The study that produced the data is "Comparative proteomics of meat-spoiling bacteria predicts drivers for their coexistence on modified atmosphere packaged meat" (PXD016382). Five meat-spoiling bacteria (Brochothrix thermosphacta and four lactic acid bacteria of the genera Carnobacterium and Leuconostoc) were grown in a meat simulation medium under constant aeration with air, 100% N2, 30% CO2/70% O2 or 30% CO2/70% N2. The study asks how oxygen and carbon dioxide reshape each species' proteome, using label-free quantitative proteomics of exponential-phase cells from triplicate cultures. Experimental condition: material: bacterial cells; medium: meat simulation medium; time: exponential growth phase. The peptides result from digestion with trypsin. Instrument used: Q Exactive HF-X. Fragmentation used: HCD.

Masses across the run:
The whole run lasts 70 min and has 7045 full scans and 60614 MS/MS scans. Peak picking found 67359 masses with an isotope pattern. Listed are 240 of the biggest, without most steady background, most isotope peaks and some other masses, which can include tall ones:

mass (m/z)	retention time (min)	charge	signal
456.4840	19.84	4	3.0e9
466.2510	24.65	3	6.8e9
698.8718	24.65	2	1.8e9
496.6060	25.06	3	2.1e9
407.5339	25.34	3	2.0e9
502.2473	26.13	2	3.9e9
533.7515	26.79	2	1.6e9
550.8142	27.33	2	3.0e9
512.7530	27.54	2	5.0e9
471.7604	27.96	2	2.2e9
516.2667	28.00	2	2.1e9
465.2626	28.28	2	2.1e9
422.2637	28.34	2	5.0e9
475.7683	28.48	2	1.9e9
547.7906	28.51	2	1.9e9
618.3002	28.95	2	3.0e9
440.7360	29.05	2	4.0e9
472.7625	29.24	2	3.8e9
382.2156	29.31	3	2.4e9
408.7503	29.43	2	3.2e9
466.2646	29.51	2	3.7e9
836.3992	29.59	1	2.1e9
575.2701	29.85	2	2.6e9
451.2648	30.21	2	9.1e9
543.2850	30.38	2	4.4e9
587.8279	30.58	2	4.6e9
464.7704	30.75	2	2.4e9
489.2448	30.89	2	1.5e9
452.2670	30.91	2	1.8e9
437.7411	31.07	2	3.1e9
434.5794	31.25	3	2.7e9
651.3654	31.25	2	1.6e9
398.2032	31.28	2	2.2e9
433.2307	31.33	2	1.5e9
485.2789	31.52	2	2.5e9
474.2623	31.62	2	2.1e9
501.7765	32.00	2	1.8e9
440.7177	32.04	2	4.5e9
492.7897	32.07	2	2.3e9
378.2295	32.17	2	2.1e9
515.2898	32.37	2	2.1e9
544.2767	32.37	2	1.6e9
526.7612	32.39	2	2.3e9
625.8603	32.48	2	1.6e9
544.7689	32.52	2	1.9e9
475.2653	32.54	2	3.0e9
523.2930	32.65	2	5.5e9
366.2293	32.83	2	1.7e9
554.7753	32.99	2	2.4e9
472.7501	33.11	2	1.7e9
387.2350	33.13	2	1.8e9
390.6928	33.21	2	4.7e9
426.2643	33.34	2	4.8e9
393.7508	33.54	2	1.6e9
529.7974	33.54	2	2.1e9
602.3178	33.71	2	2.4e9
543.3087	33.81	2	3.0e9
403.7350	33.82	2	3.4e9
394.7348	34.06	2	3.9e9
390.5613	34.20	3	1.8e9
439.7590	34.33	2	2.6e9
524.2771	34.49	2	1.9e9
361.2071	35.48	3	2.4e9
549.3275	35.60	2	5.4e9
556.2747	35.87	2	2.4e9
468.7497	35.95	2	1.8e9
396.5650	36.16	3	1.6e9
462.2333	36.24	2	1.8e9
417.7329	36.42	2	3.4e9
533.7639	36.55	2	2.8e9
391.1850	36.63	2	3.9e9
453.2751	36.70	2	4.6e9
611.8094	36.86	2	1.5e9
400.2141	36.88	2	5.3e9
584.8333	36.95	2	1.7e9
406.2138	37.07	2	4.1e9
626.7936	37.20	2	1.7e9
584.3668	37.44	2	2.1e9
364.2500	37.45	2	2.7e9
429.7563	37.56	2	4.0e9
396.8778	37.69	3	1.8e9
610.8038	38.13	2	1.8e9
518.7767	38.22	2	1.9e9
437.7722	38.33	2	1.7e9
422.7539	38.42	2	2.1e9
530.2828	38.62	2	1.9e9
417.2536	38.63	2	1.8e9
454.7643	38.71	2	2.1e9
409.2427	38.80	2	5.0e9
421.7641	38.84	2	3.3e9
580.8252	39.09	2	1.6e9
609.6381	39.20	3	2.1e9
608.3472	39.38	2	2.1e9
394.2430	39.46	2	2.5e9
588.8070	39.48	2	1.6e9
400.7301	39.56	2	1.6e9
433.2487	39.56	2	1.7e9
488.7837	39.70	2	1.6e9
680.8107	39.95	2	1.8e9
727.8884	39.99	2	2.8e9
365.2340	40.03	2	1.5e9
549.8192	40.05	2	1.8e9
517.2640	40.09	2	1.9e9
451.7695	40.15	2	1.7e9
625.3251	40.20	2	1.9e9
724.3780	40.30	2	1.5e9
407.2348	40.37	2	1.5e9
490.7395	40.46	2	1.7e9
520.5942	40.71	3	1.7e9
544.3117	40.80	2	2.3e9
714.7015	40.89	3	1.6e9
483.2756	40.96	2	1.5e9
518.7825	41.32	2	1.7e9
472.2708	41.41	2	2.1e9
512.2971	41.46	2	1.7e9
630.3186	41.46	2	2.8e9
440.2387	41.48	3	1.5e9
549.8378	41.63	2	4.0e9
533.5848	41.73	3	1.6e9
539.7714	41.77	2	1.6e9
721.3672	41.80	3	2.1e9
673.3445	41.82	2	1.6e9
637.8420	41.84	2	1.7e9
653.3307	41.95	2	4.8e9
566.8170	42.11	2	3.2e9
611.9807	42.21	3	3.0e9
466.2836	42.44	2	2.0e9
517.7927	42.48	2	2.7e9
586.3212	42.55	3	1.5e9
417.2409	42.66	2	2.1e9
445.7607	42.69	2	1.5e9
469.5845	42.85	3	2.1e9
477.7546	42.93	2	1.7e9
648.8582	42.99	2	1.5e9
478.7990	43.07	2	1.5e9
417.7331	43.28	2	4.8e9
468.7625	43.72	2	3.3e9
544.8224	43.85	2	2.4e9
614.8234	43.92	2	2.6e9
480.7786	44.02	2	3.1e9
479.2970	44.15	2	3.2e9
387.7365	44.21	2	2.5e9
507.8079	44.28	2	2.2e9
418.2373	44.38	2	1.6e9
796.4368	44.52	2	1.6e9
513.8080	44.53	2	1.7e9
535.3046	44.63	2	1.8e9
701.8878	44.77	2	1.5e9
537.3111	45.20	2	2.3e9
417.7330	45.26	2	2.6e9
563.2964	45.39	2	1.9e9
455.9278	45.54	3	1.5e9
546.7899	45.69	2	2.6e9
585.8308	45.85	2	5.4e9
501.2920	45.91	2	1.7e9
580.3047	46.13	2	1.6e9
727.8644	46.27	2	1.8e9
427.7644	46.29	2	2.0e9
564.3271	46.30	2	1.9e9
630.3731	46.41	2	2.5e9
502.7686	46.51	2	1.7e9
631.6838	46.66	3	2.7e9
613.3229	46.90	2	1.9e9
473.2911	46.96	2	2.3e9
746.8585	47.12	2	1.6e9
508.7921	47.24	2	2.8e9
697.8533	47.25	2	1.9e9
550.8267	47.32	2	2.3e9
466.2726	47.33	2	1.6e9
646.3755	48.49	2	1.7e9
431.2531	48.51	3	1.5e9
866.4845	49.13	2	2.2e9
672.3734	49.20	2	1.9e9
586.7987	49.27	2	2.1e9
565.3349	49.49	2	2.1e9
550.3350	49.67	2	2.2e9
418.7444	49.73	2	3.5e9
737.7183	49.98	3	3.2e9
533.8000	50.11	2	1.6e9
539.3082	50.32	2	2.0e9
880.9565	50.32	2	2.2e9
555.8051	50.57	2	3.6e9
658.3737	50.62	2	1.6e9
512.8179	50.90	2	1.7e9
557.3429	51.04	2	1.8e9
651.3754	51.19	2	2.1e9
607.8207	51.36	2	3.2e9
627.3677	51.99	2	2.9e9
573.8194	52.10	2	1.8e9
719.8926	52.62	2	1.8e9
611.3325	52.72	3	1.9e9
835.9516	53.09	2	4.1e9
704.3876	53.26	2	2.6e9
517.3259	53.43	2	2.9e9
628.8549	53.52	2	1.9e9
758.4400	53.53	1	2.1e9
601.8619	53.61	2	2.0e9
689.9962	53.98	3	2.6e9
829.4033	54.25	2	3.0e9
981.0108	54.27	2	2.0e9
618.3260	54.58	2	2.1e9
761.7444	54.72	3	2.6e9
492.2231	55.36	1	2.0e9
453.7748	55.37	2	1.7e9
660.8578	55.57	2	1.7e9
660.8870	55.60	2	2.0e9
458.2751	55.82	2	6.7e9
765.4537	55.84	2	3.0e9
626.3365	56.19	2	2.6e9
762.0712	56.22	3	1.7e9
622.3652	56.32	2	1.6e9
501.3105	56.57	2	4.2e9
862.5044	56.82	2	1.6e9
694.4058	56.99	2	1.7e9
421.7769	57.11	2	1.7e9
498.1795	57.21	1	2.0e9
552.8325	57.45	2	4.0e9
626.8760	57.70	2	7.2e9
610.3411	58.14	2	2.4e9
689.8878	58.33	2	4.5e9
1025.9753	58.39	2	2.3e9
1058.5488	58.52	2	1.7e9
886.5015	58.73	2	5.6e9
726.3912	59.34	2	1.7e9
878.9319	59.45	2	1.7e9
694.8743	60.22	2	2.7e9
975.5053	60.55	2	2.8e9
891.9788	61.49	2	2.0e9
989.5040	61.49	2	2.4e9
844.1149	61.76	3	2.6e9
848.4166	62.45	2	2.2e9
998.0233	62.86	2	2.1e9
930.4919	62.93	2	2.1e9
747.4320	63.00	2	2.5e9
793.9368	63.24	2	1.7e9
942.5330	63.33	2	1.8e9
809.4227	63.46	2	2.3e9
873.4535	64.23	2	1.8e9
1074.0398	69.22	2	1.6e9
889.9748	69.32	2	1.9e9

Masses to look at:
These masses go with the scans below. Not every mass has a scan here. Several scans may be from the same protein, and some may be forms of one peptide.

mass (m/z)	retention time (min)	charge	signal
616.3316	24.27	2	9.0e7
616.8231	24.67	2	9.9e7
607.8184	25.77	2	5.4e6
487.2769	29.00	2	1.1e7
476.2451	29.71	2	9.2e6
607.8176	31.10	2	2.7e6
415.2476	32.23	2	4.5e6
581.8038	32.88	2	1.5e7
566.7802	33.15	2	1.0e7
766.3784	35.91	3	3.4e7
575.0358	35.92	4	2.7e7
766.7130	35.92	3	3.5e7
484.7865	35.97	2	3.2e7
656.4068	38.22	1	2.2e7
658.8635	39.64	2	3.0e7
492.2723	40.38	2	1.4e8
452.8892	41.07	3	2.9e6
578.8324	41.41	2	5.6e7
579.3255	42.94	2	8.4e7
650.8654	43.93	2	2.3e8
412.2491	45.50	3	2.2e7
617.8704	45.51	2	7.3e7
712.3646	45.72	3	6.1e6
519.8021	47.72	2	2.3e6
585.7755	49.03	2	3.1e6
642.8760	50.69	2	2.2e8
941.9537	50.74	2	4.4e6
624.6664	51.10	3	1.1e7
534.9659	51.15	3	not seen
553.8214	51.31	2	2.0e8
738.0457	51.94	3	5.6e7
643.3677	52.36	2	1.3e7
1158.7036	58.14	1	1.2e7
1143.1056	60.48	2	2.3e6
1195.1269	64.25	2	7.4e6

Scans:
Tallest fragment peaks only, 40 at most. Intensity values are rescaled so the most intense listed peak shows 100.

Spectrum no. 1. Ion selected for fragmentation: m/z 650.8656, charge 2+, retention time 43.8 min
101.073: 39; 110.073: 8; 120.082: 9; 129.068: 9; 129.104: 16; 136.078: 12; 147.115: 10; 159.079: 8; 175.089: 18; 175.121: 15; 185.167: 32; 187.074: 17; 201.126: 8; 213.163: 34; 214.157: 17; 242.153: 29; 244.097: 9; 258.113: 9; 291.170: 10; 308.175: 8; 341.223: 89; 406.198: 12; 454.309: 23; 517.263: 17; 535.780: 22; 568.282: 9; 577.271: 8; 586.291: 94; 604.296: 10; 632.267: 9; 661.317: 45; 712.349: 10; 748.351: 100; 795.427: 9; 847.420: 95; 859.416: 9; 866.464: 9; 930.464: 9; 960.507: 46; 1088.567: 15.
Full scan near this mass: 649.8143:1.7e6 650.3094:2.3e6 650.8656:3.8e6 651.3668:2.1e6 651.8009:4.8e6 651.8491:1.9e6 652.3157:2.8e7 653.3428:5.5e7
Candidates:
* VLQIVSGSPNMR (prob. 0.99)
Peak labels:
175.12: y(1)
517.26: y(4)
604.30: y(5)
661.32: y(6)
748.35: y(7)
847.42: y(8)
960.51: y(9)
1088.57: y(10)
213.16: b(2)
341.22: b(3)
454.31: b(4)
535.78: y(10)-H2O++
185.17: a(2)
214.16: int LQ-CO
242.15: int LQ
101.07: Imm-Q

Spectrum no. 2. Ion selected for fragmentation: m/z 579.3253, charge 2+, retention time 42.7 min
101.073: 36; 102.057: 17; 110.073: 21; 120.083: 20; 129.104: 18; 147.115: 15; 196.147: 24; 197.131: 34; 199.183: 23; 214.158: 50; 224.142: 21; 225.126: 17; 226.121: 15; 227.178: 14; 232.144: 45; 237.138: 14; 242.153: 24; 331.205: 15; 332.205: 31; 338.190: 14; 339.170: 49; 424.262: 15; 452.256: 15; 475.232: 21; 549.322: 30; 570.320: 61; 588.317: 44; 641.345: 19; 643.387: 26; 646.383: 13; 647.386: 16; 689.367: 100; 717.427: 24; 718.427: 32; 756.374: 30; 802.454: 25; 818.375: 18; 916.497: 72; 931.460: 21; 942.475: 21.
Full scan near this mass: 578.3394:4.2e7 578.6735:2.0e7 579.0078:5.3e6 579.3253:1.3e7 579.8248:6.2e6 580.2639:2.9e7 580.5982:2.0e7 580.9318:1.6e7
Candidates:
* QLNITLQN[Deamidated]GR (prob. 0.99)
Peak labels:
232.14: y(2)
475.23: y(4)
588.32: y(5)
689.37: y(6)
802.45: y(7)
916.50: y(8)
242.15: b(2)
224.14: b(2)-H2O
225.13: b(2)-NH3
338.19: b(3)-H2O
339.17: b(3)-NH3
452.26: b(4)-NH3
101.07: a(1)
214.16: a(2)
570.32: precursor-H2O++

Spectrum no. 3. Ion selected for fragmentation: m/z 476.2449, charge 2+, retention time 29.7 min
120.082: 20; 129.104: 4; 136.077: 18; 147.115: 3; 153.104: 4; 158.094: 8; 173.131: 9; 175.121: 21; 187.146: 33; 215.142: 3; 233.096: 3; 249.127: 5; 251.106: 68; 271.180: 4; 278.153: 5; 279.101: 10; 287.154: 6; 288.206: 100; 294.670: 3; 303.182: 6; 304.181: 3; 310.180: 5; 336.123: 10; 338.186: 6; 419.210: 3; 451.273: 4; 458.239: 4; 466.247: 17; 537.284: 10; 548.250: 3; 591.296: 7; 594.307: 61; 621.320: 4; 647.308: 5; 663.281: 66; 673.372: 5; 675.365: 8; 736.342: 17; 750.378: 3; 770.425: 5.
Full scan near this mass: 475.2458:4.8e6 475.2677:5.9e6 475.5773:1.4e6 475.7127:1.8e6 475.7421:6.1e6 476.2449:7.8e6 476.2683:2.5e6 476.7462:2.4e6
Candidates:
* FESHIYR (prob. 0.99)
Peak labels:
175.12: y(1)
338.19: y(2)
451.27: y(3)
294.67: y(4)++
675.37: y(5)
158.09: y(1)-NH3
249.13: a(2)
120.08: Imm-F
136.08: Imm-Y

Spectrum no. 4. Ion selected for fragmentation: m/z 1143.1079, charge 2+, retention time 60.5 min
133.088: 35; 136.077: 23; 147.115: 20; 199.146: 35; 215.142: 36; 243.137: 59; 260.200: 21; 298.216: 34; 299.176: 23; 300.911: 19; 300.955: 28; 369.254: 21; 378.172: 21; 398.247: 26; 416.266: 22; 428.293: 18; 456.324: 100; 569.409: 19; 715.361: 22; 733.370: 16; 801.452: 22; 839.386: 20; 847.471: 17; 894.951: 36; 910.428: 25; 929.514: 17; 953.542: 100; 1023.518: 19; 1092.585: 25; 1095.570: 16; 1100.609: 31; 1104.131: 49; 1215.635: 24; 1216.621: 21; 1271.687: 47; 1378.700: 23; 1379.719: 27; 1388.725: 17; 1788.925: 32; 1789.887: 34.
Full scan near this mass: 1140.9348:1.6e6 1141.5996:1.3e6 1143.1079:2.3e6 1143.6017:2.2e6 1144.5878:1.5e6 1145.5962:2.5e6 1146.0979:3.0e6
Candidates:
* VVVAQPGTMMPSGALIW[Oxidation]DGALR (prob. 0.80)
* anything else (prob. 0.20)
Peak labels:
416.27: y(4)
733.37: y(6)
1271.69: y(12)
894.95: y(17)++
199.15: b(2)
298.22: b(3)
369.25: b(4)
715.36: y(6)-H2O

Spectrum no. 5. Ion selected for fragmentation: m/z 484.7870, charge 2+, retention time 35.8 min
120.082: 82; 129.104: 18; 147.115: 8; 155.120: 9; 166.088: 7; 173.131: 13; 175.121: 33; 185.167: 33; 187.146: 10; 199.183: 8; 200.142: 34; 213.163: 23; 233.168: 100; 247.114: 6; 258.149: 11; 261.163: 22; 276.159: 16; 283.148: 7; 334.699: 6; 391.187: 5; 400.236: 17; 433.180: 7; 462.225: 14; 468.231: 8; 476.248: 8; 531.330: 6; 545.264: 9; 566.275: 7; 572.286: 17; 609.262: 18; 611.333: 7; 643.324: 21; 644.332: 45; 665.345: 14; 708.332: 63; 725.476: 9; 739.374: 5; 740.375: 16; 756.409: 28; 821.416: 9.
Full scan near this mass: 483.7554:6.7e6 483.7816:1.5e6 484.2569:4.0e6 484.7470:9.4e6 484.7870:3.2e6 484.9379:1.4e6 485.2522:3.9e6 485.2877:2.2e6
Candidates:
* LVIAGDGPAR (prob. 0.99)
Peak labels:
175.12: y(1)
400.24: y(4)
572.29: y(6)
643.32: y(7)
756.41: y(8)
213.16: b(2)
185.17: a(2)
Probable co-eluting peptide: FIVM[Oxidation]ADEK/2 at m/z 484.75, with y(1) 147.12, b(2) 261.16, y(2) 276.16, y(3) 391.19, y(4) 462.23, y(5) 609.26, y(6) 708.33, y(7) 821.42

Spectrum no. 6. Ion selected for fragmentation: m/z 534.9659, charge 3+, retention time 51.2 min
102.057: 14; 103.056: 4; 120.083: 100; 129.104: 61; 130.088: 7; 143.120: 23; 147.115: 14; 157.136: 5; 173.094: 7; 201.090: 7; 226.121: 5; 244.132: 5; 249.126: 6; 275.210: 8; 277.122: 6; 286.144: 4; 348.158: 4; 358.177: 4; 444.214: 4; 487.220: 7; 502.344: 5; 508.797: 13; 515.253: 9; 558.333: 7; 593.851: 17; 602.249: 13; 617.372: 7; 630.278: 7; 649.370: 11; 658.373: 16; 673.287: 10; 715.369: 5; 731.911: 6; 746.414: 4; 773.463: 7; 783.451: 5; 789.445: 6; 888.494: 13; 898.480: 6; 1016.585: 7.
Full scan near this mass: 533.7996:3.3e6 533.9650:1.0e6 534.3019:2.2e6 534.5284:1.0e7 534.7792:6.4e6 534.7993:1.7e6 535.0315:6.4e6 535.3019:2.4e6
Candidates:
* KSLEEQVSELALEK (prob. 0.60)
* anything else (prob. 0.40)
Peak labels:
147.12: y(1)
789.45: y(7)
888.49: y(8)
715.37: b(6)
130.09: y(1)-NH3

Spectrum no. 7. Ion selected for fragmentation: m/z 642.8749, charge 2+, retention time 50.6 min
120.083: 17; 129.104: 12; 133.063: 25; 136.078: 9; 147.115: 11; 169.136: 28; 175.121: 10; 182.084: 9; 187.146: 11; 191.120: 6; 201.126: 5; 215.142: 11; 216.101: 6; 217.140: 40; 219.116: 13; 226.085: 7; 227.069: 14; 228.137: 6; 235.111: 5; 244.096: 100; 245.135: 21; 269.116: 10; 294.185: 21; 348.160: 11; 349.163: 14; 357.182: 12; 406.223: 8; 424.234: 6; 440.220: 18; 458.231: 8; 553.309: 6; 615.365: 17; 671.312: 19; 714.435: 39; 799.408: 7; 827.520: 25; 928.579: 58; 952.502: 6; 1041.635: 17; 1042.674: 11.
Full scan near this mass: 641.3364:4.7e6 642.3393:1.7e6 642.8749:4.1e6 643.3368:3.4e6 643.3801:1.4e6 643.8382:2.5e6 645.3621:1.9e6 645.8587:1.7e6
Candidates:
* DQITIVNNVIR (prob. 0.99)
Peak labels:
175.12: y(1)
615.37: y(5)
714.44: y(6)
827.52: y(7)
244.10: b(2)
357.18: b(3)
458.23: b(4)
226.09: b(2)-H2O
227.07: b(2)-NH3
440.22: b(4)-H2O
553.31: b(5)-H2O
216.10: a(2)
187.15: int IT-CO
215.14: int IT

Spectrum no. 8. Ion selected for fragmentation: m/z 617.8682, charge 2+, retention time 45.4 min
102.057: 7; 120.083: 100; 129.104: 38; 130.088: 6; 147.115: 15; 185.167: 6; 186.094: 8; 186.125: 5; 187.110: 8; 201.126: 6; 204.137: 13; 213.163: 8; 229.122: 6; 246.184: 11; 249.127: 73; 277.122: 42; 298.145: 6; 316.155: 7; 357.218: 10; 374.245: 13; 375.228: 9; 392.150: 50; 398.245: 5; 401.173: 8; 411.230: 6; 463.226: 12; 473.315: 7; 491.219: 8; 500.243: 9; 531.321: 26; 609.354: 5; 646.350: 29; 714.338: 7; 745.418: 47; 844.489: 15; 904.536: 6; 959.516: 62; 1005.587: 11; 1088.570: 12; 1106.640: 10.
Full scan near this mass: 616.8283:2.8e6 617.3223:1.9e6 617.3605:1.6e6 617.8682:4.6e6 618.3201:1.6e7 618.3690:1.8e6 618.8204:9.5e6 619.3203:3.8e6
Candidates:
* KTTGFNIVGLGK (prob. 0.99)
Peak labels:
147.12: y(1)
204.14: y(2)
374.25: y(4)
473.32: y(5)
904.54: y(9)
1005.59: y(10)
1106.64: y(11)
129.10: y(1)-H2O
130.09: y(1)-NH3
186.13: y(2)-H2O
187.11: y(2)-NH3
357.22: y(4)-NH3
609.35: precursor-NH3++
120.08: Imm-F
Probable co-eluting peptide: FEDVVDGVEVK/2 at m/z 618.32, with y(2) 246.18, b(2) 277.12, y(3) 375.23, b(3) 392.15, b(4) 491.22, y(5) 531.32, y(6) 646.35, y(7) 745.42, y(8) 844.49, y(9) 959.52, y(10) 1088.57

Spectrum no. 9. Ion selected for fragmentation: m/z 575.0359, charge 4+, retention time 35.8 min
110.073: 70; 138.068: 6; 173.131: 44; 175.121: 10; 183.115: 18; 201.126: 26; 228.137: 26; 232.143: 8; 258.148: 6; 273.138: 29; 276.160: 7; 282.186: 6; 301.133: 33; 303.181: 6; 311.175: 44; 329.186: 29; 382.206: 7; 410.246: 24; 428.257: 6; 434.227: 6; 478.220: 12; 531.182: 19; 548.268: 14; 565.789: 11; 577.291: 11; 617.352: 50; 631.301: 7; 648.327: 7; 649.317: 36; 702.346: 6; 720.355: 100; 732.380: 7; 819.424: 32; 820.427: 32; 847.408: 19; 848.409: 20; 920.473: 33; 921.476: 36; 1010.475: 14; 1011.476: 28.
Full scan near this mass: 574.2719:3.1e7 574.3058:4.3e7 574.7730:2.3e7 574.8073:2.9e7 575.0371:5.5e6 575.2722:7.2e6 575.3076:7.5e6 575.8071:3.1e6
Candidates:
* SITAHPDSDHLSVTSTAVSDEK (prob. 0.90)
Peak labels:
276.16: y(2)
478.22: y(4)
577.29: y(5)
648.33: y(6)
201.13: b(2)
631.30: b(12)++
258.15: y(2)-H2O
183.12: b(2)-H2O
173.13: a(2)
110.07: Imm-H
Probable co-eluting peptide: GAVTVATNMAGR/2 at m/z 574.31, with y(1) 175.12, b(3) 228.14, y(2) 232.14, y(3) 303.18, b(4) 329.19, b(5) 428.26, y(4) 434.23, y(5) 548.27, y(6) 649.32, y(7) 720.36, y(8) 819.42, y(9) 920.47

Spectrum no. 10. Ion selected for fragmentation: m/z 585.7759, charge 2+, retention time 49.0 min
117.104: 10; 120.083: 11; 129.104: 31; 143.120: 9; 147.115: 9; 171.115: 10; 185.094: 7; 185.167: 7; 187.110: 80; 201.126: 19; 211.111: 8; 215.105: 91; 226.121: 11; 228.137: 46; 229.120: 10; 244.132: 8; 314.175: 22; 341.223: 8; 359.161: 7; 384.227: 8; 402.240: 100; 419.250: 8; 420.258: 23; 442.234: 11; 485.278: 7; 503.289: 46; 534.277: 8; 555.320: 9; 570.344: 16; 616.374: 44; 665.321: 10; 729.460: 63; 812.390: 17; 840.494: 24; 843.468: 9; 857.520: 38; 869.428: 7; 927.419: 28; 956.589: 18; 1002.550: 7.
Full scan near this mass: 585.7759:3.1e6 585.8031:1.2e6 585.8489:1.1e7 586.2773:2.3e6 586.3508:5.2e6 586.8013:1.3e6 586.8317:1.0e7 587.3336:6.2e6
Candidates:
* DKDFMDIMR (prob. 0.90)
Peak labels:
419.25: y(3)
534.28: y(4)
665.32: y(5)
812.39: y(6)
927.42: y(7)
244.13: b(2)
359.16: b(3)
226.12: b(2)-H2O
120.08: Imm-F
Probable co-eluting peptide: DVVQLITPGTK/2 at m/z 585.85, with y(1) 147.12, b(2) 215.11, b(3) 314.18, y(4) 402.24, b(4) 442.23, y(5) 503.29, b(5) 555.32, y(6) 616.37, y(7) 729.46, y(8) 857.52, y(9) 956.59

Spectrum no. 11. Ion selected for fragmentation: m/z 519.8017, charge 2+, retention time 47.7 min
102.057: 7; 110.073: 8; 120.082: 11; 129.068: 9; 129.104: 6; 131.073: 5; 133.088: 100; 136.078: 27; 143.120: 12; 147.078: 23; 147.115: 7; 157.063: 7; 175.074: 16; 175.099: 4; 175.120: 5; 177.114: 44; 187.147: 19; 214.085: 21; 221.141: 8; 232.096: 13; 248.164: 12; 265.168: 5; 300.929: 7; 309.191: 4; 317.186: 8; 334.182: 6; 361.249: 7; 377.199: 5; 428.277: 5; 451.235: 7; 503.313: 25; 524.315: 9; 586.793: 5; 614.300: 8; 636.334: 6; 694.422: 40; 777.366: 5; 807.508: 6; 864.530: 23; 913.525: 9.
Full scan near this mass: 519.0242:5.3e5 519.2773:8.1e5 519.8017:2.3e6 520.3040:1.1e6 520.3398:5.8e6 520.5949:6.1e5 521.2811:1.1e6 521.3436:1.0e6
Candidates:
* SSGLGLYLTK (prob. 0.99)
Peak labels:
147.12: y(1)
248.16: y(2)
361.25: y(3)
524.32: y(4)
694.42: y(6)
807.51: y(7)
864.53: y(8)
175.07: b(2)
232.10: b(3)
129.10: y(1)-H2O
157.06: b(2)-H2O
214.09: b(3)-H2O
147.08: a(2)
334.18: int GLY
136.08: Imm-Y

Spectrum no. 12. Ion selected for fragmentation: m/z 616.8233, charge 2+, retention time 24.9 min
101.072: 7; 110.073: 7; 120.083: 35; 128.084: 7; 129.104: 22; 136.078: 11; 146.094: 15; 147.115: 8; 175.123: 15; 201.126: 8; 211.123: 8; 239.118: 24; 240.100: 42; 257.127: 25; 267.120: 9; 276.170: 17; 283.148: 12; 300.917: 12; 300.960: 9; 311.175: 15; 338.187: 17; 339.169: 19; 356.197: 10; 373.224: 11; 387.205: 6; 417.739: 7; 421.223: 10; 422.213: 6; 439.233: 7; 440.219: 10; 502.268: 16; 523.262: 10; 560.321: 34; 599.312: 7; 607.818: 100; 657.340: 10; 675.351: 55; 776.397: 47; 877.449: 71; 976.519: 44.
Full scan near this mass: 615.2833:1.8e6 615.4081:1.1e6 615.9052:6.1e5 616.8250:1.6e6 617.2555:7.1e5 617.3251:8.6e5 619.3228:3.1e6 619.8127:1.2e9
Candidates:
* QQVTTN[Deamidated]GQVTR (prob. 0.99)
Peak labels:
175.12: y(1)
276.17: y(2)
560.32: y(5)
675.35: y(6)
776.40: y(7)
877.45: y(8)
976.52: y(9)
257.13: b(2)
356.20: b(3)
657.34: y(6)-H2O
239.12: b(2)-H2O
240.10: b(2)-NH3
338.19: b(3)-H2O
339.17: b(3)-NH3
439.23: b(4)-H2O
440.22: b(4)-NH3
101.07: a(1)
607.82: precursor-H2O++
201.13: int VT

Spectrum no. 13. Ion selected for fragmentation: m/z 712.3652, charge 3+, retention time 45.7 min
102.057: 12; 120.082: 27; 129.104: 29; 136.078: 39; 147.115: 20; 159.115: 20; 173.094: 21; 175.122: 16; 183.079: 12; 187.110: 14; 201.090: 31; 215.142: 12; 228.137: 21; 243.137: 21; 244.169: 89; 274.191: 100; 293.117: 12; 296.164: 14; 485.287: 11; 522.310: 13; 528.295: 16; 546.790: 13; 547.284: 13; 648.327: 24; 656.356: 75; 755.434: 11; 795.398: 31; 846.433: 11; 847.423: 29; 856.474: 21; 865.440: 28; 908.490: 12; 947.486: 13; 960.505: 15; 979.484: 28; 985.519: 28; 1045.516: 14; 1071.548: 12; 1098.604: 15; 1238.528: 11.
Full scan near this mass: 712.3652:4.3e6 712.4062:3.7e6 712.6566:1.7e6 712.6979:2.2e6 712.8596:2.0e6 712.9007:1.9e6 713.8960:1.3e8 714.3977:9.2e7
Candidates:
* EALEAQGHQVYIFTSTDPK with an M+1 precursor (prob. 0.90)
Peak labels:
147.12: y(1)
244.17: y(2)
547.28: y(5)
648.33: y(6)
795.40: y(7)
908.49: y(8)
1071.55: y(9)
846.43: y(15)++
201.09: b(2)
129.10: y(1)-H2O
183.08: b(2)-H2O
296.16: b(3)-H2O
1045.52: b(10)-H2O
102.06: a(1)
173.09: a(2)
120.08: Imm-F
136.08: Imm-Y

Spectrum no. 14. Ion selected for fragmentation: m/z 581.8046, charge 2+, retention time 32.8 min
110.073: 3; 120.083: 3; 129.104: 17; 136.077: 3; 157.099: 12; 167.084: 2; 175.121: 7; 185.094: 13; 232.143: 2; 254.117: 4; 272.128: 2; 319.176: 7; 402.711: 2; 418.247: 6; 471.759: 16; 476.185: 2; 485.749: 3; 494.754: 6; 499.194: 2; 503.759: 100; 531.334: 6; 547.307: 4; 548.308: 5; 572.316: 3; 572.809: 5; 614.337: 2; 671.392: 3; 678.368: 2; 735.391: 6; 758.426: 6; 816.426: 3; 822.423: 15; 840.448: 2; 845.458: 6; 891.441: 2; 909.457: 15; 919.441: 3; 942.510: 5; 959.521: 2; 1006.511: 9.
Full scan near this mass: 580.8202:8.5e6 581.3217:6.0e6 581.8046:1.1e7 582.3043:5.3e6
Candidates:
* GVPSSGM[Oxidation]IVSGR (prob. 0.99)
Peak labels:
175.12: y(1)
232.14: y(2)
319.18: y(3)
418.25: y(4)
531.33: y(5)
678.37: y(6)
735.39: y(7)
822.42: y(8)
909.46: y(9)
1006.51: y(10)
503.76: y(10)++
157.10: b(2)
671.39: y(7)-CH4SO
758.43: y(8)-CH4SO
402.71: y(8)-H2O++
845.46: y(9)-CH4SO
891.44: y(9)-H2O
942.51: y(10)-CH4SO
471.76: y(10)-CH4SO++
494.75: y(10)-H2O++
129.10: a(2)
167.08: int PS-H2O
185.09: int PS
254.12: int PSS-H2O
272.13: int PSS
476.19: int PSSGM[Oxidation]

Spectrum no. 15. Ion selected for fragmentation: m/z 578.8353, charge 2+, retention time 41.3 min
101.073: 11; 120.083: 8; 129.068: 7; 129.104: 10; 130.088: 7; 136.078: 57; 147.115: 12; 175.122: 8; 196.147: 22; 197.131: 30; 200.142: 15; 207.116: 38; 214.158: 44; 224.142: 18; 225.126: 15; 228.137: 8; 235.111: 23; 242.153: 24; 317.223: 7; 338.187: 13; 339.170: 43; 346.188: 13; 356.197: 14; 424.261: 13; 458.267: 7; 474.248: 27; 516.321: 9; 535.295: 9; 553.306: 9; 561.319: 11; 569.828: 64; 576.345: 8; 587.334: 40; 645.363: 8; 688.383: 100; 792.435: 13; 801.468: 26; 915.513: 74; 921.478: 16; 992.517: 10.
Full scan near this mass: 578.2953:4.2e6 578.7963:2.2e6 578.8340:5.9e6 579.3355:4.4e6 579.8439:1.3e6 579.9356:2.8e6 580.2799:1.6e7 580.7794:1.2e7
Against scan 2, this peptide measures about 0.98 Da lighter. Recurring here: that scan's b(2). Moved by the same mass: scan 2's y(4) to 474.25, y(5) to 587.33, y(6) to 688.38, y(7) to 801.47, y(8) to 915.51.
Candidates:
* QLNITLQNGR (prob. 0.99)
Peak labels:
175.12: y(1)
346.19: y(3)
474.25: y(4)
587.33: y(5)
688.38: y(6)
801.47: y(7)
915.51: y(8)
242.15: b(2)
356.20: b(3)
224.14: b(2)-H2O
225.13: b(2)-NH3
338.19: b(3)-H2O
339.17: b(3)-NH3
553.31: b(5)-NH3
101.07: a(1)
214.16: a(2)
569.83: precursor-H2O++
200.14: int LN-CO
228.14: int LN
Probable co-eluting peptide: YAEFEAQGLK/2 at m/z 578.30, with y(1) 147.12, b(2) 235.11, y(3) 317.22, y(5) 516.32, y(6) 645.36, y(7) 792.44, y(8) 921.48, y(9) 992.52

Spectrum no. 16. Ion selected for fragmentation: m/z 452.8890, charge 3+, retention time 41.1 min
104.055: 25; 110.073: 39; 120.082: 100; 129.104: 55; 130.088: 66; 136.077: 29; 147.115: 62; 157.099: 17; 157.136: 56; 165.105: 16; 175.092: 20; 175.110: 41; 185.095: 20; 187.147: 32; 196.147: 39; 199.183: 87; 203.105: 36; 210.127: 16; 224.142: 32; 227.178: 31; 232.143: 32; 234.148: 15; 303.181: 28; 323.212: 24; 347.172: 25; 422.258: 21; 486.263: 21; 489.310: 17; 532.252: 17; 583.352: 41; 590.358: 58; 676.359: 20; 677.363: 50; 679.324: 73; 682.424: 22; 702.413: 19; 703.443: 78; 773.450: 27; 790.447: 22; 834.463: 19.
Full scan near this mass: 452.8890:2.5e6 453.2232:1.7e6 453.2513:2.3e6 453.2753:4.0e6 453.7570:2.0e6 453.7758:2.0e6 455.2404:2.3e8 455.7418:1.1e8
Candidates: unassigned

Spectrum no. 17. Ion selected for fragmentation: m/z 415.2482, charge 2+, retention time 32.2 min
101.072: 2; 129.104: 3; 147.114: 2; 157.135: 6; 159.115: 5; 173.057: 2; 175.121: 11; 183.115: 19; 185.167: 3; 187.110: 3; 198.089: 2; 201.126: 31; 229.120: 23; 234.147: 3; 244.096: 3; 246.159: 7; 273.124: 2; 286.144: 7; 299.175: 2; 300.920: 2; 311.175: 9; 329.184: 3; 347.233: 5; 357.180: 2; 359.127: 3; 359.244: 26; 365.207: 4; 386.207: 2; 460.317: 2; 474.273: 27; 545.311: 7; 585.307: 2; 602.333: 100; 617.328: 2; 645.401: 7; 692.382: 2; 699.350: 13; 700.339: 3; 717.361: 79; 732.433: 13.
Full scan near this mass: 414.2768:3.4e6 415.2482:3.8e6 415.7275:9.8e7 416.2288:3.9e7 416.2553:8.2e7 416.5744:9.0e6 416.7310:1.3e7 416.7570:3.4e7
Candidates:
* VIEELAR (prob. 0.45)
* anything else (prob. 0.55)
Peak labels:
175.12: y(1)
246.16: y(2)
359.24: y(3)
617.33: y(5)
185.17: a(2)

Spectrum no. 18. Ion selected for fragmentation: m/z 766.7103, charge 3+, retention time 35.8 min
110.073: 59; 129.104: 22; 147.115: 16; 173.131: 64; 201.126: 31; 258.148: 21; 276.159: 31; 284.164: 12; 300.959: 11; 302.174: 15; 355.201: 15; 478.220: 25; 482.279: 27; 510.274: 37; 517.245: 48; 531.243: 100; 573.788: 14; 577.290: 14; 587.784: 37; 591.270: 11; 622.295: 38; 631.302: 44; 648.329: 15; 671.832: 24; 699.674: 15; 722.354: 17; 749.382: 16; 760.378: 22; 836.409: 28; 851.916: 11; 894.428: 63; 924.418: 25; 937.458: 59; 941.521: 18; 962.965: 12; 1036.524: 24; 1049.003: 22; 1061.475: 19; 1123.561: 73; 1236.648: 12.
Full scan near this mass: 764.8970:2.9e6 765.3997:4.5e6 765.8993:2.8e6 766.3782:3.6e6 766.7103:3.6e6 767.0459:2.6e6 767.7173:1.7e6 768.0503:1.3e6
Candidates:
* SITAHPDSDHLSVTSTAVSDEK with an M+1 precursor (prob. 0.99)
Peak labels:
147.12: y(1)
276.16: y(2)
478.22: y(4)
577.29: y(5)
648.33: y(6)
749.38: y(7)
836.41: y(8)
937.46: y(9)
1036.52: y(10)
1123.56: y(11)
1236.65: y(12)
894.43: y(17)++
962.97: y(18)++
1049.00: y(20)++
699.67: y(20)+++
201.13: b(2)
302.17: b(3)
510.27: b(5)
722.35: b(7)
924.42: b(9)
1061.48: b(10)
531.24: b(10)++
587.78: b(11)++
631.30: b(12)++
129.10: y(1)-H2O
258.15: y(2)-H2O
284.16: b(3)-H2O
355.20: b(4)-H2O
622.30: b(12)-H2O++
671.83: b(13)-H2O++
851.92: b(17)-H2O++
173.13: a(2)
482.28: a(5)
760.38: precursor-H2O+++
110.07: Imm-H

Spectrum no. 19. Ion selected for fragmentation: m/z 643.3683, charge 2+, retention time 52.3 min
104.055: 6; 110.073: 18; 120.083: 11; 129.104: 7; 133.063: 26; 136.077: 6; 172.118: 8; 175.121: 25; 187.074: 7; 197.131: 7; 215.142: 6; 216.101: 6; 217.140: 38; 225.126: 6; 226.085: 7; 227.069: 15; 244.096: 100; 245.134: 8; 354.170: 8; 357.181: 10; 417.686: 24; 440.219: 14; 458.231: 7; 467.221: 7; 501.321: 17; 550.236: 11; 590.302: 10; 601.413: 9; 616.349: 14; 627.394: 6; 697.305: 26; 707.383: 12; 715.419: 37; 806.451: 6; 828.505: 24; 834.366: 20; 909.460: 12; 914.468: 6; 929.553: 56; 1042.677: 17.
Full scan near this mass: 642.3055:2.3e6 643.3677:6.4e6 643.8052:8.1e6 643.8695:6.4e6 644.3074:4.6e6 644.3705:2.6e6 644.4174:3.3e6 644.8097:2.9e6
Relative to scan 7, the neutral mass is about 0.99 Da heavier. Shared peaks include that scan's b(2), b(3), b(4) and y(1). Shifted by that mass: that scan's y(5) to 616.35, y(6) to 715.42, y(7) to 828.51.
Candidates:
* DQITIVN[Deamidated]NVIR (prob. 0.95)
Peak labels:
175.12: y(1)
501.32: y(4)
616.35: y(5)
715.42: y(6)
828.51: y(7)
929.55: y(8)
244.10: b(2)
357.18: b(3)
458.23: b(4)
226.09: b(2)-H2O
227.07: b(2)-NH3
440.22: b(4)-H2O
216.10: a(2)
197.13: int IT-H2O
215.14: int IT

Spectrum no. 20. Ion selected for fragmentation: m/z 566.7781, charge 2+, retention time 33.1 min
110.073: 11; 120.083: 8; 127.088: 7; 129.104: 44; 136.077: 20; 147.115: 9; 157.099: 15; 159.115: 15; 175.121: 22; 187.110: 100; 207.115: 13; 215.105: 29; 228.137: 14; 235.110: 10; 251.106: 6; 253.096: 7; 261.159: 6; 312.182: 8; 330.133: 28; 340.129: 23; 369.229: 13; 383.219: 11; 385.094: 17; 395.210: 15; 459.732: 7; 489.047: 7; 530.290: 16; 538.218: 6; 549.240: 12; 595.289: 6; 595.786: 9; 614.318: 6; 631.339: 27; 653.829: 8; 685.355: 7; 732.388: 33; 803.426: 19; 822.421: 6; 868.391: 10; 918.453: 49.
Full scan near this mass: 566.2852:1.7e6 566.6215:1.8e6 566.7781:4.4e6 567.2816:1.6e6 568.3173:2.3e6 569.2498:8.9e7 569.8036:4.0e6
Candidates:
* DVDATTFAHR (prob. 0.99)
Peak labels:
175.12: y(1)
312.18: y(2)
383.22: y(3)
530.29: y(4)
631.34: y(5)
732.39: y(6)
803.43: y(7)
918.45: y(8)
459.73: y(8)++
215.11: b(2)
330.13: b(3)
614.32: y(5)-NH3
187.11: a(2)
110.07: Imm-H
120.08: Imm-F

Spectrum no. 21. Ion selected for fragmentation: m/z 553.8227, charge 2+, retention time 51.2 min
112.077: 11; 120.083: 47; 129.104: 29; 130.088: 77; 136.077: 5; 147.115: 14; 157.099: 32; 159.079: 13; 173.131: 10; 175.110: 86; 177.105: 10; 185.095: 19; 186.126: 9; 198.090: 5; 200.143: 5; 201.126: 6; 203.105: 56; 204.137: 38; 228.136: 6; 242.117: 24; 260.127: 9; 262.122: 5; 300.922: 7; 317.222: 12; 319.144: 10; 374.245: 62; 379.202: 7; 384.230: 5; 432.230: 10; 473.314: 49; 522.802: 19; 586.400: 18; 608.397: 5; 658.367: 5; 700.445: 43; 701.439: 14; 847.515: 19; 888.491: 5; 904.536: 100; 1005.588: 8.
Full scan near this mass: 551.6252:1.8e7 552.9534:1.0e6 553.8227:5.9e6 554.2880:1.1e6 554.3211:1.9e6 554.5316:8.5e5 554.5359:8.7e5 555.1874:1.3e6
Against scan 8, this peptide measures about 128.09 Da lighter. The peaks in common include that scan's y(1), y(2), y(4), y(5), y(9) and y(10).
Candidates:
* TTGFNIVGLGK (prob. 0.99)
Peak labels:
147.12: y(1)
204.14: y(2)
317.22: y(3)
374.25: y(4)
473.31: y(5)
586.40: y(6)
700.45: y(7)
847.52: y(8)
904.54: y(9)
1005.59: y(10)
203.11: b(2)
260.13: b(3)
129.10: y(1)-H2O
130.09: y(1)-NH3
186.13: y(2)-H2O
185.10: b(2)-H2O
242.12: b(3)-H2O
175.11: a(2)
157.10: int VG
159.08: int TG
200.14: int NI-CO
228.14: int NI
262.12: int FN
319.14: int GFN
384.23: int NIVG
432.23: int GFNI
120.08: Imm-F

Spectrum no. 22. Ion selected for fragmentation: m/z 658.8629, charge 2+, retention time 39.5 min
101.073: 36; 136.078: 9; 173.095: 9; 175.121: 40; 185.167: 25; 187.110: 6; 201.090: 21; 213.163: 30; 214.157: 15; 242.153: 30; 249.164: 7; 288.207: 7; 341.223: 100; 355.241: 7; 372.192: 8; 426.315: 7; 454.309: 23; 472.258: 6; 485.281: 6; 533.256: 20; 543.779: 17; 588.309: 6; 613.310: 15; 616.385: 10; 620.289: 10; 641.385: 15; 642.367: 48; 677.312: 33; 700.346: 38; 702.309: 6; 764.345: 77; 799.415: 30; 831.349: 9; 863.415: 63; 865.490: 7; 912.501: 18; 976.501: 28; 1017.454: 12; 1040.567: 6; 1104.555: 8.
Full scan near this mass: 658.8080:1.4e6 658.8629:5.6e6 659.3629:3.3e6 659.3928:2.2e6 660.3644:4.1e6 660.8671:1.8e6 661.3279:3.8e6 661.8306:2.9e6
Against scan 1, this peptide measures about 15.99 Da heavier. Recurring here: scan 1's b(2), b(3), b(4) and y(1). Moved by the same mass: scan 1's y(4) to 533.26, y(5) to 620.29, y(6) to 677.31, y(7) to 764.35, y(8) to 863.42.
Candidates:
* VLQIVSGSPNM[Oxidation]R (prob. 0.99)
Peak labels:
175.12: y(1)
533.26: y(4)
620.29: y(5)
677.31: y(6)
764.35: y(7)
863.42: y(8)
976.50: y(9)
1104.56: y(10)
213.16: b(2)
341.22: b(3)
454.31: b(4)
613.31: y(6)-CH4SO
700.35: y(7)-CH4SO
799.42: y(8)-CH4SO
912.50: y(9)-CH4SO
1040.57: y(10)-CH4SO
543.78: y(10)-H2O++
185.17: a(2)
426.32: a(4)
187.11: int VS
214.16: int LQ-CO
242.15: int LQ
355.24: int LQI
101.07: Imm-Q

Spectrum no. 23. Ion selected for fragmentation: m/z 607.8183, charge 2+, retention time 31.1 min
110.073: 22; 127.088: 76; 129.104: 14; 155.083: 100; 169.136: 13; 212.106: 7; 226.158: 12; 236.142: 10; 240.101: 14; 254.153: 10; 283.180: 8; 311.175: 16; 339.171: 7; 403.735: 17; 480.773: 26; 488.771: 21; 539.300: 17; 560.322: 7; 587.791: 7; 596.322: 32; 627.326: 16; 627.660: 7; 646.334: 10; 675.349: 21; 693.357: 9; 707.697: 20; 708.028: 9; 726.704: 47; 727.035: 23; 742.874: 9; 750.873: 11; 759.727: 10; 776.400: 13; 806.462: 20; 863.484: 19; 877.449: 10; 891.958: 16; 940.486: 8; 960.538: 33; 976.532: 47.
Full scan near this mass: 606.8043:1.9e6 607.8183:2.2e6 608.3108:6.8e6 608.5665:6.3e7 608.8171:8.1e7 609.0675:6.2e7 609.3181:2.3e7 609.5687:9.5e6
Candidates:
* [Gln->pyro-Glu]-QQVTTNGQVTR (prob. 0.90)
Peak labels:
560.32: y(5)
240.10: b(2)
339.17: b(3)
212.11: a(2)
311.18: a(3)

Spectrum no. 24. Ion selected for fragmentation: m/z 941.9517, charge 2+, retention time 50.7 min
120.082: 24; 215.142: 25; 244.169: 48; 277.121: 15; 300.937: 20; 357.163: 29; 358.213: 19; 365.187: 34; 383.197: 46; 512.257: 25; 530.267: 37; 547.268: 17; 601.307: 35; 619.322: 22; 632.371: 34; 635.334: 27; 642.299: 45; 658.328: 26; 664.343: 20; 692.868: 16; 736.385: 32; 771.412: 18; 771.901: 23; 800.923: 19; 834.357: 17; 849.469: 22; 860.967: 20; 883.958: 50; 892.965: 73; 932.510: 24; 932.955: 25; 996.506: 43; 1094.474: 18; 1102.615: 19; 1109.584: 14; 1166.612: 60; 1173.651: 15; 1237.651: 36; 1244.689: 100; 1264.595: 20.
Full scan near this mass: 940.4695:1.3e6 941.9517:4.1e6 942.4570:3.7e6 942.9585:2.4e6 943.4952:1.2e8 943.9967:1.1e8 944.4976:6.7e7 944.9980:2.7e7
Candidates: unidentified

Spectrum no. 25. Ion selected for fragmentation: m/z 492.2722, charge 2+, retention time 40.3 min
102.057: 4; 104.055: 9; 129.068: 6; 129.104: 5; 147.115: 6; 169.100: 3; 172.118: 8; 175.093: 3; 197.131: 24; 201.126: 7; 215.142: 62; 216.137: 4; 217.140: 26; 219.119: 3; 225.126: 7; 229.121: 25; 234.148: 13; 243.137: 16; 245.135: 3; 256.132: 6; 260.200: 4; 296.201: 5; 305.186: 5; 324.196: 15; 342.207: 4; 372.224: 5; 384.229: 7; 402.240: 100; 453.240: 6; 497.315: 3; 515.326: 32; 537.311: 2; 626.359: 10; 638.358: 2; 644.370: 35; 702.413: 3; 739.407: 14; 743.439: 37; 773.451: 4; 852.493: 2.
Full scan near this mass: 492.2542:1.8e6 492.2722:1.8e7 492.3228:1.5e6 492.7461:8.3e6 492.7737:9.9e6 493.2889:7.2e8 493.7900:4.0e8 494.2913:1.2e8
Candidates:
* MITTYNLK (prob. 0.90)
Peak labels:
147.12: y(1)
260.20: y(2)
537.31: y(4)
638.36: y(5)
739.41: y(6)
852.49: y(7)
245.14: b(2)
129.10: y(1)-H2O
217.14: a(2)
104.06: Imm-M

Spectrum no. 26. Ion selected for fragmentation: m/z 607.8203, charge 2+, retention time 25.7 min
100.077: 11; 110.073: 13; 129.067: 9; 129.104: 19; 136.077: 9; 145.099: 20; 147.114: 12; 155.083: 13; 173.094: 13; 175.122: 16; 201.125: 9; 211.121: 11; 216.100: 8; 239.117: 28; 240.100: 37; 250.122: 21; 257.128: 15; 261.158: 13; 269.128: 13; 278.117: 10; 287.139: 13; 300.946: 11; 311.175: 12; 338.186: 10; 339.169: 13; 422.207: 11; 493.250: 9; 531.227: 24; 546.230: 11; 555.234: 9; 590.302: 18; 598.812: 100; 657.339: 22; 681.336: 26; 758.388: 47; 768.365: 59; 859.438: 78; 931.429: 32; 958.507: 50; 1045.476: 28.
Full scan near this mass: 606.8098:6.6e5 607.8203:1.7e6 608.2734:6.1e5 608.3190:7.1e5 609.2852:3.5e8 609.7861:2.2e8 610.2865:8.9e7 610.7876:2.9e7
Against scan 12, the neutral mass is about 18.01 Da lighter. The peaks in common include that scan's b(2) and y(1). Shifted by that mass: scan 12's y(6) to 657.34, y(7) to 758.39, y(8) to 859.44, y(9) to 958.51.
Candidates:
* QQVTTN[Ammonia-loss]GQVTR (prob. 0.50)
* QQVTTNGQ[Ammonia-loss]VTR (prob. 0.20)
* anything else (prob. 0.30)
Too few site-determining ions to place the modification firmly.
Peak labels (first sequence):
175.12: y(1)
657.34: y(6)
758.39: y(7)
859.44: y(8)
958.51: y(9)
257.13: b(2)
239.12: b(2)-H2O
240.10: b(2)-NH3
338.19: b(3)-H2O
339.17: b(3)-NH3
598.81: precursor-H2O++
201.13: int VT

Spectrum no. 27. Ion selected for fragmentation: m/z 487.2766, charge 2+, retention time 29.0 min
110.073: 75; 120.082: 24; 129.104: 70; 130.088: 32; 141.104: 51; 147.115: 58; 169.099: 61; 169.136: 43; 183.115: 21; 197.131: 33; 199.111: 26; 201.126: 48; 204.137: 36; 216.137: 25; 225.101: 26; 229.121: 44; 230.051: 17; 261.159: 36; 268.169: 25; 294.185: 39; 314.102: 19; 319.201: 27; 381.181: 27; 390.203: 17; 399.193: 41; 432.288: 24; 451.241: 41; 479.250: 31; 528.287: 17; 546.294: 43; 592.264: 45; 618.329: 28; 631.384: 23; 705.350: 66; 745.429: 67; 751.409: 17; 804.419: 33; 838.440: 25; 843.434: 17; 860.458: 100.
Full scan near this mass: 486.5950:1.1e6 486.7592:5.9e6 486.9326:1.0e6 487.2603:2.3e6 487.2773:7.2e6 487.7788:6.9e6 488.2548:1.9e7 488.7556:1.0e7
Candidates:
* IDNAQLTAK (prob. 0.99)
Peak labels:
147.12: y(1)
319.20: y(3)
432.29: y(4)
631.38: y(6)
745.43: y(7)
860.46: y(8)
229.12: b(2)
129.10: y(1)-H2O
130.09: y(1)-NH3
843.43: y(8)-NH3
201.13: a(2)

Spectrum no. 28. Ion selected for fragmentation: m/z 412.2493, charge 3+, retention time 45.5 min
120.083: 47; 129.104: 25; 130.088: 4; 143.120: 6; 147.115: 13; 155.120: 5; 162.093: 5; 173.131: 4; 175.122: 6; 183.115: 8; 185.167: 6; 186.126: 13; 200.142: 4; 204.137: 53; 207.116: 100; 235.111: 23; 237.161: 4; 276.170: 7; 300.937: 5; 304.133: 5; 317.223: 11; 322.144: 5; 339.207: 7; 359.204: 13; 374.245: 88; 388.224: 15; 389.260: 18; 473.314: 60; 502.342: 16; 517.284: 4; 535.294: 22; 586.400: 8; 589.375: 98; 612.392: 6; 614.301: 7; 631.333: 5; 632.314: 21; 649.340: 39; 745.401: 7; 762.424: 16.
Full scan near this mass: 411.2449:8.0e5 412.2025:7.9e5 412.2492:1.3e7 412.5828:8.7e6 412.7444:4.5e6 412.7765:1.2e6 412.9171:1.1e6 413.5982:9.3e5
Same neutral mass as scan 8, at another charge and at about the same time. Shared peaks include scan 8's y(1), y(2), y(4) and y(5).
Candidates:
* KTTGFNIVGLGK (prob. 0.99)
Peak labels:
147.12: y(1)
204.14: y(2)
317.22: y(3)
374.25: y(4)
473.31: y(5)
237.16: y(5)++
586.40: y(6)
388.22: b(4)
535.29: b(5)
649.34: b(6)
762.42: b(7)
129.10: y(1)-H2O
130.09: y(1)-NH3
186.13: y(2)-H2O
517.28: b(5)-H2O
631.33: b(6)-H2O
632.31: b(6)-NH3
745.40: b(7)-NH3
120.08: Imm-F

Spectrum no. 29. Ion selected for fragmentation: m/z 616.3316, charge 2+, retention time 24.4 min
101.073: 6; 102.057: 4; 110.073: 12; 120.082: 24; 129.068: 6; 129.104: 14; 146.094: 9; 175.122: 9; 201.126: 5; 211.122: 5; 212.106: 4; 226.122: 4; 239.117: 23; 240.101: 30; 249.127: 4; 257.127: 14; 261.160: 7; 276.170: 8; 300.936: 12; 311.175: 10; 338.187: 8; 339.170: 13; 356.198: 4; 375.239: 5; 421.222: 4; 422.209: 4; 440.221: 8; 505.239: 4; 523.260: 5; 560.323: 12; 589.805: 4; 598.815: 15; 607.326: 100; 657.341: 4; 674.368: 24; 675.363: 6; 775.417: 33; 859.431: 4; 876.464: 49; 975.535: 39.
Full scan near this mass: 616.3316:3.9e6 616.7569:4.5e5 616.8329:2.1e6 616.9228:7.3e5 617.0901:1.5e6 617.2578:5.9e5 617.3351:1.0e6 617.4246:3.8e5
Against scan 12, the neutral mass is about 0.98 Da lighter. The peaks in common include that scan's b(2), b(3), y(1), y(2) and y(5). Moved by the same mass: scan 12's y(6) to 674.37, y(7) to 775.42, y(8) to 876.46, y(9) to 975.54.
Candidates:
* QQVTTNGQVTR (prob. 0.99)
Peak labels:
175.12: y(1)
276.17: y(2)
375.24: y(3)
560.32: y(5)
674.37: y(6)
775.42: y(7)
876.46: y(8)
975.54: y(9)
257.13: b(2)
356.20: b(3)
657.34: y(6)-NH3
859.43: y(8)-NH3
239.12: b(2)-H2O
240.10: b(2)-NH3
338.19: b(3)-H2O
339.17: b(3)-NH3
440.22: b(4)-NH3
101.07: a(1)
607.33: precursor-H2O++
201.13: int VT

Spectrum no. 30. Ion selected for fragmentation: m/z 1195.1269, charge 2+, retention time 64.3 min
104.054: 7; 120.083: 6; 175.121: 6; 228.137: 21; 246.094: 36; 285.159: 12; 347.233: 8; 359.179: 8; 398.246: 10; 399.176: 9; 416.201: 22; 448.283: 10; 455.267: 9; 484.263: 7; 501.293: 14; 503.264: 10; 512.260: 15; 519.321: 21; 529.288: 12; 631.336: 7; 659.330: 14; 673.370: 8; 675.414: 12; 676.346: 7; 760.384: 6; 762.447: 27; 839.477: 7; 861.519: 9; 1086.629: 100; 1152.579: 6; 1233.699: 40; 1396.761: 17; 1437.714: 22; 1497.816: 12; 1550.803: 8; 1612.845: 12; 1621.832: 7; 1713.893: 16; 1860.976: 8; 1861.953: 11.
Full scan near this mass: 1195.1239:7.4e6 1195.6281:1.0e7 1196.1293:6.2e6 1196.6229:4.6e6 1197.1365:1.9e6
Candidates:
* MNIGLFTDTYFPQVSGVATSIK (prob. 0.95)
Peak labels:
347.23: y(3)
448.28: y(4)
519.32: y(5)
675.41: y(7)
762.45: y(8)
861.52: y(9)
1086.63: y(11)
1233.70: y(12)
1396.76: y(13)
1497.82: y(14)
1612.85: y(15)
1713.89: y(16)
1860.98: y(17)
246.09: b(2)
359.18: b(3)
416.20: b(4)
529.29: b(5)
399.18: b(4)-NH3
512.26: b(5)-NH3
659.33: b(6)-NH3
760.38: b(7)-NH3
501.29: a(5)
285.16: int NIG
398.25: int NIGL
104.05: Imm-M
120.08: Imm-F
Probable co-eluting peptide: INVQLAEAIGDLTNTYGINVDR/2 at m/z 1195.14, with y(1) 175.12, b(2) 228.14, b(4) 455.27, y(4) 503.26, y(6) 673.37, b(8) 839.48, y(10) 1152.58, y(13) 1437.71, y(14) 1550.80, y(15) 1621.83

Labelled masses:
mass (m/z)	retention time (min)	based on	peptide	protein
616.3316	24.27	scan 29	QQVTTNGQVTR	DUF4479 and tRNA-binding domain-containing protein (A0A9Q3SWP8)
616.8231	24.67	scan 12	QQVTTN[Deamidated]GQVTR	DUF4479 and tRNA-binding domain-containing protein (A0A9Q3SWP8)
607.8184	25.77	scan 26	QQVTTN[Ammonia-loss]GQVTR (uncertain)	DUF4479 and tRNA-binding domain-containing protein (A0A9Q3SWP8), if the peptide is right
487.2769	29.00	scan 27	IDNAQLTAK	histidine kinase (A0A9Q3XVK4)
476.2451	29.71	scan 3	FESHIYR	Glycosyltransferase LafA, responsible for the formation of Glc-DAG (A0A9Q3XTK5)
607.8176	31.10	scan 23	[Gln->pyro-Glu]-QQVTTNGQVTR	DUF4479 and tRNA-binding domain-containing protein (A0A9Q3SWP8)
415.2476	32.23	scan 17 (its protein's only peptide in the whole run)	VIEELAR (only a guess)	Replication initiation factor domain-containing protein (A0AAW9K4W9), if the peptide is right (rests on one peptide)
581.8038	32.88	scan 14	GVPSSGM[Oxidation]IVSGR	DUF4479 and tRNA-binding domain-containing protein (A0A9Q3SWP8)
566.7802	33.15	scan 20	DVDATTFAHR	Glycosyltransferase LafA, responsible for the formation of Glc-DAG (A0A9Q3XTK5)
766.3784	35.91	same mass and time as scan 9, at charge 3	SITAHPDSDHLSVTSTAVSDEK	DUF4479 and tRNA-binding domain-containing protein (A0A9Q3SWP8)
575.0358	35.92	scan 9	SITAHPDSDHLSVTSTAVSDEK	DUF4479 and tRNA-binding domain-containing protein (A0A9Q3SWP8)
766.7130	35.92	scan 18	SITAHPDSDHLSVTSTAVSDEK with an M+1 precursor	DUF4479 and tRNA-binding domain-containing protein (A0A9Q3SWP8)
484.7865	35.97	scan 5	LVIAGDGPAR	Glycosyltransferase LafA, responsible for the formation of Glc-DAG (A0A9Q3XTK5)
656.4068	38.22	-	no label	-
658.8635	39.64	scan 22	VLQIVSGSPNM[Oxidation]R	DUF4479 and tRNA-binding domain-containing protein (A0A9Q3SWP8)
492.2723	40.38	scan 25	MITTYNLK	DUF4479 and tRNA-binding domain-containing protein (A0A9Q3SWP8)
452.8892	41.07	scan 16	no label	-
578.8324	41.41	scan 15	QLNITLQNGR	DUF4479 and tRNA-binding domain-containing protein (A0A9Q3SWP8)
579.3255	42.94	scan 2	QLNITLQN[Deamidated]GR	DUF4479 and tRNA-binding domain-containing protein (A0A9Q3SWP8)
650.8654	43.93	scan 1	VLQIVSGSPNMR	DUF4479 and tRNA-binding domain-containing protein (A0A9Q3SWP8)
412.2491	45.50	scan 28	KTTGFNIVGLGK	DUF4479 and tRNA-binding domain-containing protein (A0A9Q3SWP8)
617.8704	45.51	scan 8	KTTGFNIVGLGK	DUF4479 and tRNA-binding domain-containing protein (A0A9Q3SWP8)
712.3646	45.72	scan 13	EALEAQGHQVYIFTSTDPK with an M+1 precursor	Glycosyltransferase LafA, responsible for the formation of Glc-DAG (A0A9Q3XTK5)
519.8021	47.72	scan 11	SSGLGLYLTK	histidine kinase (A0A9Q3XVK4)
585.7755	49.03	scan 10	DKDFMDIMR	histidine kinase (A0A9Q3XVK4)
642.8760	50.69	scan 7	DQITIVNNVIR	DUF4479 and tRNA-binding domain-containing protein (A0A9Q3SWP8)
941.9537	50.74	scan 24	no label	-
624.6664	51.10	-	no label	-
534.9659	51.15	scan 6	KSLEEQVSELALEK (uncertain)	Glycosyltransferase LafA, responsible for the formation of Glc-DAG (A0A9Q3XTK5), if the peptide is right
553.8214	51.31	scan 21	TTGFNIVGLGK	DUF4479 and tRNA-binding domain-containing protein (A0A9Q3SWP8)
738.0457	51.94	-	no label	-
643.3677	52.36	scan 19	DQITIVN[Deamidated]NVIR	DUF4479 and tRNA-binding domain-containing protein (A0A9Q3SWP8)
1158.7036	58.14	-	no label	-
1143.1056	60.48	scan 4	VVVAQPGTMMPSGALIW[Oxidation]DGALR (uncertain)	DUF4479 and tRNA-binding domain-containing protein (A0A9Q3SWP8), if the peptide is right
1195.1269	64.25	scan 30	MNIGLFTDTYFPQVSGVATSIK	Glycosyltransferase LafA, responsible for the formation of Glc-DAG (A0A9Q3XTK5)

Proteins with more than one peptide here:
- Scans 1, 2, 7, 8, 9, 12, 14, 15, 18, 19, 21, 22, 23, 25, 28 and 29: 9 peptides of DUF4479 and tRNA-binding domain-containing protein (KIJ12_02245, A0A9Q3SWP8). These scans cover residues 1-8, 25-35, 43-64, 70-80, 102-135 and 162-173 of its 218 residues. Scans 4 and 26 may belong here too.
- Scans 3, 5, 13, 20 and 30: 5 peptides of Glycosyltransferase LafA, responsible for the formation of Glc-DAG (C122C_0974, A0A9Q3XTK5). These scans cover residues 1-22, 26-44, 50-56, 236-245 and 358-367 of its 409 residues. Scan 6 may belong here too.
- Scans 10, 11 and 27: 3 peptides of histidine kinase (KIJ12_05945, A0A9Q3XVK4). These scans cover residues 72-80, 88-96 and 253-262 of its 288 residues.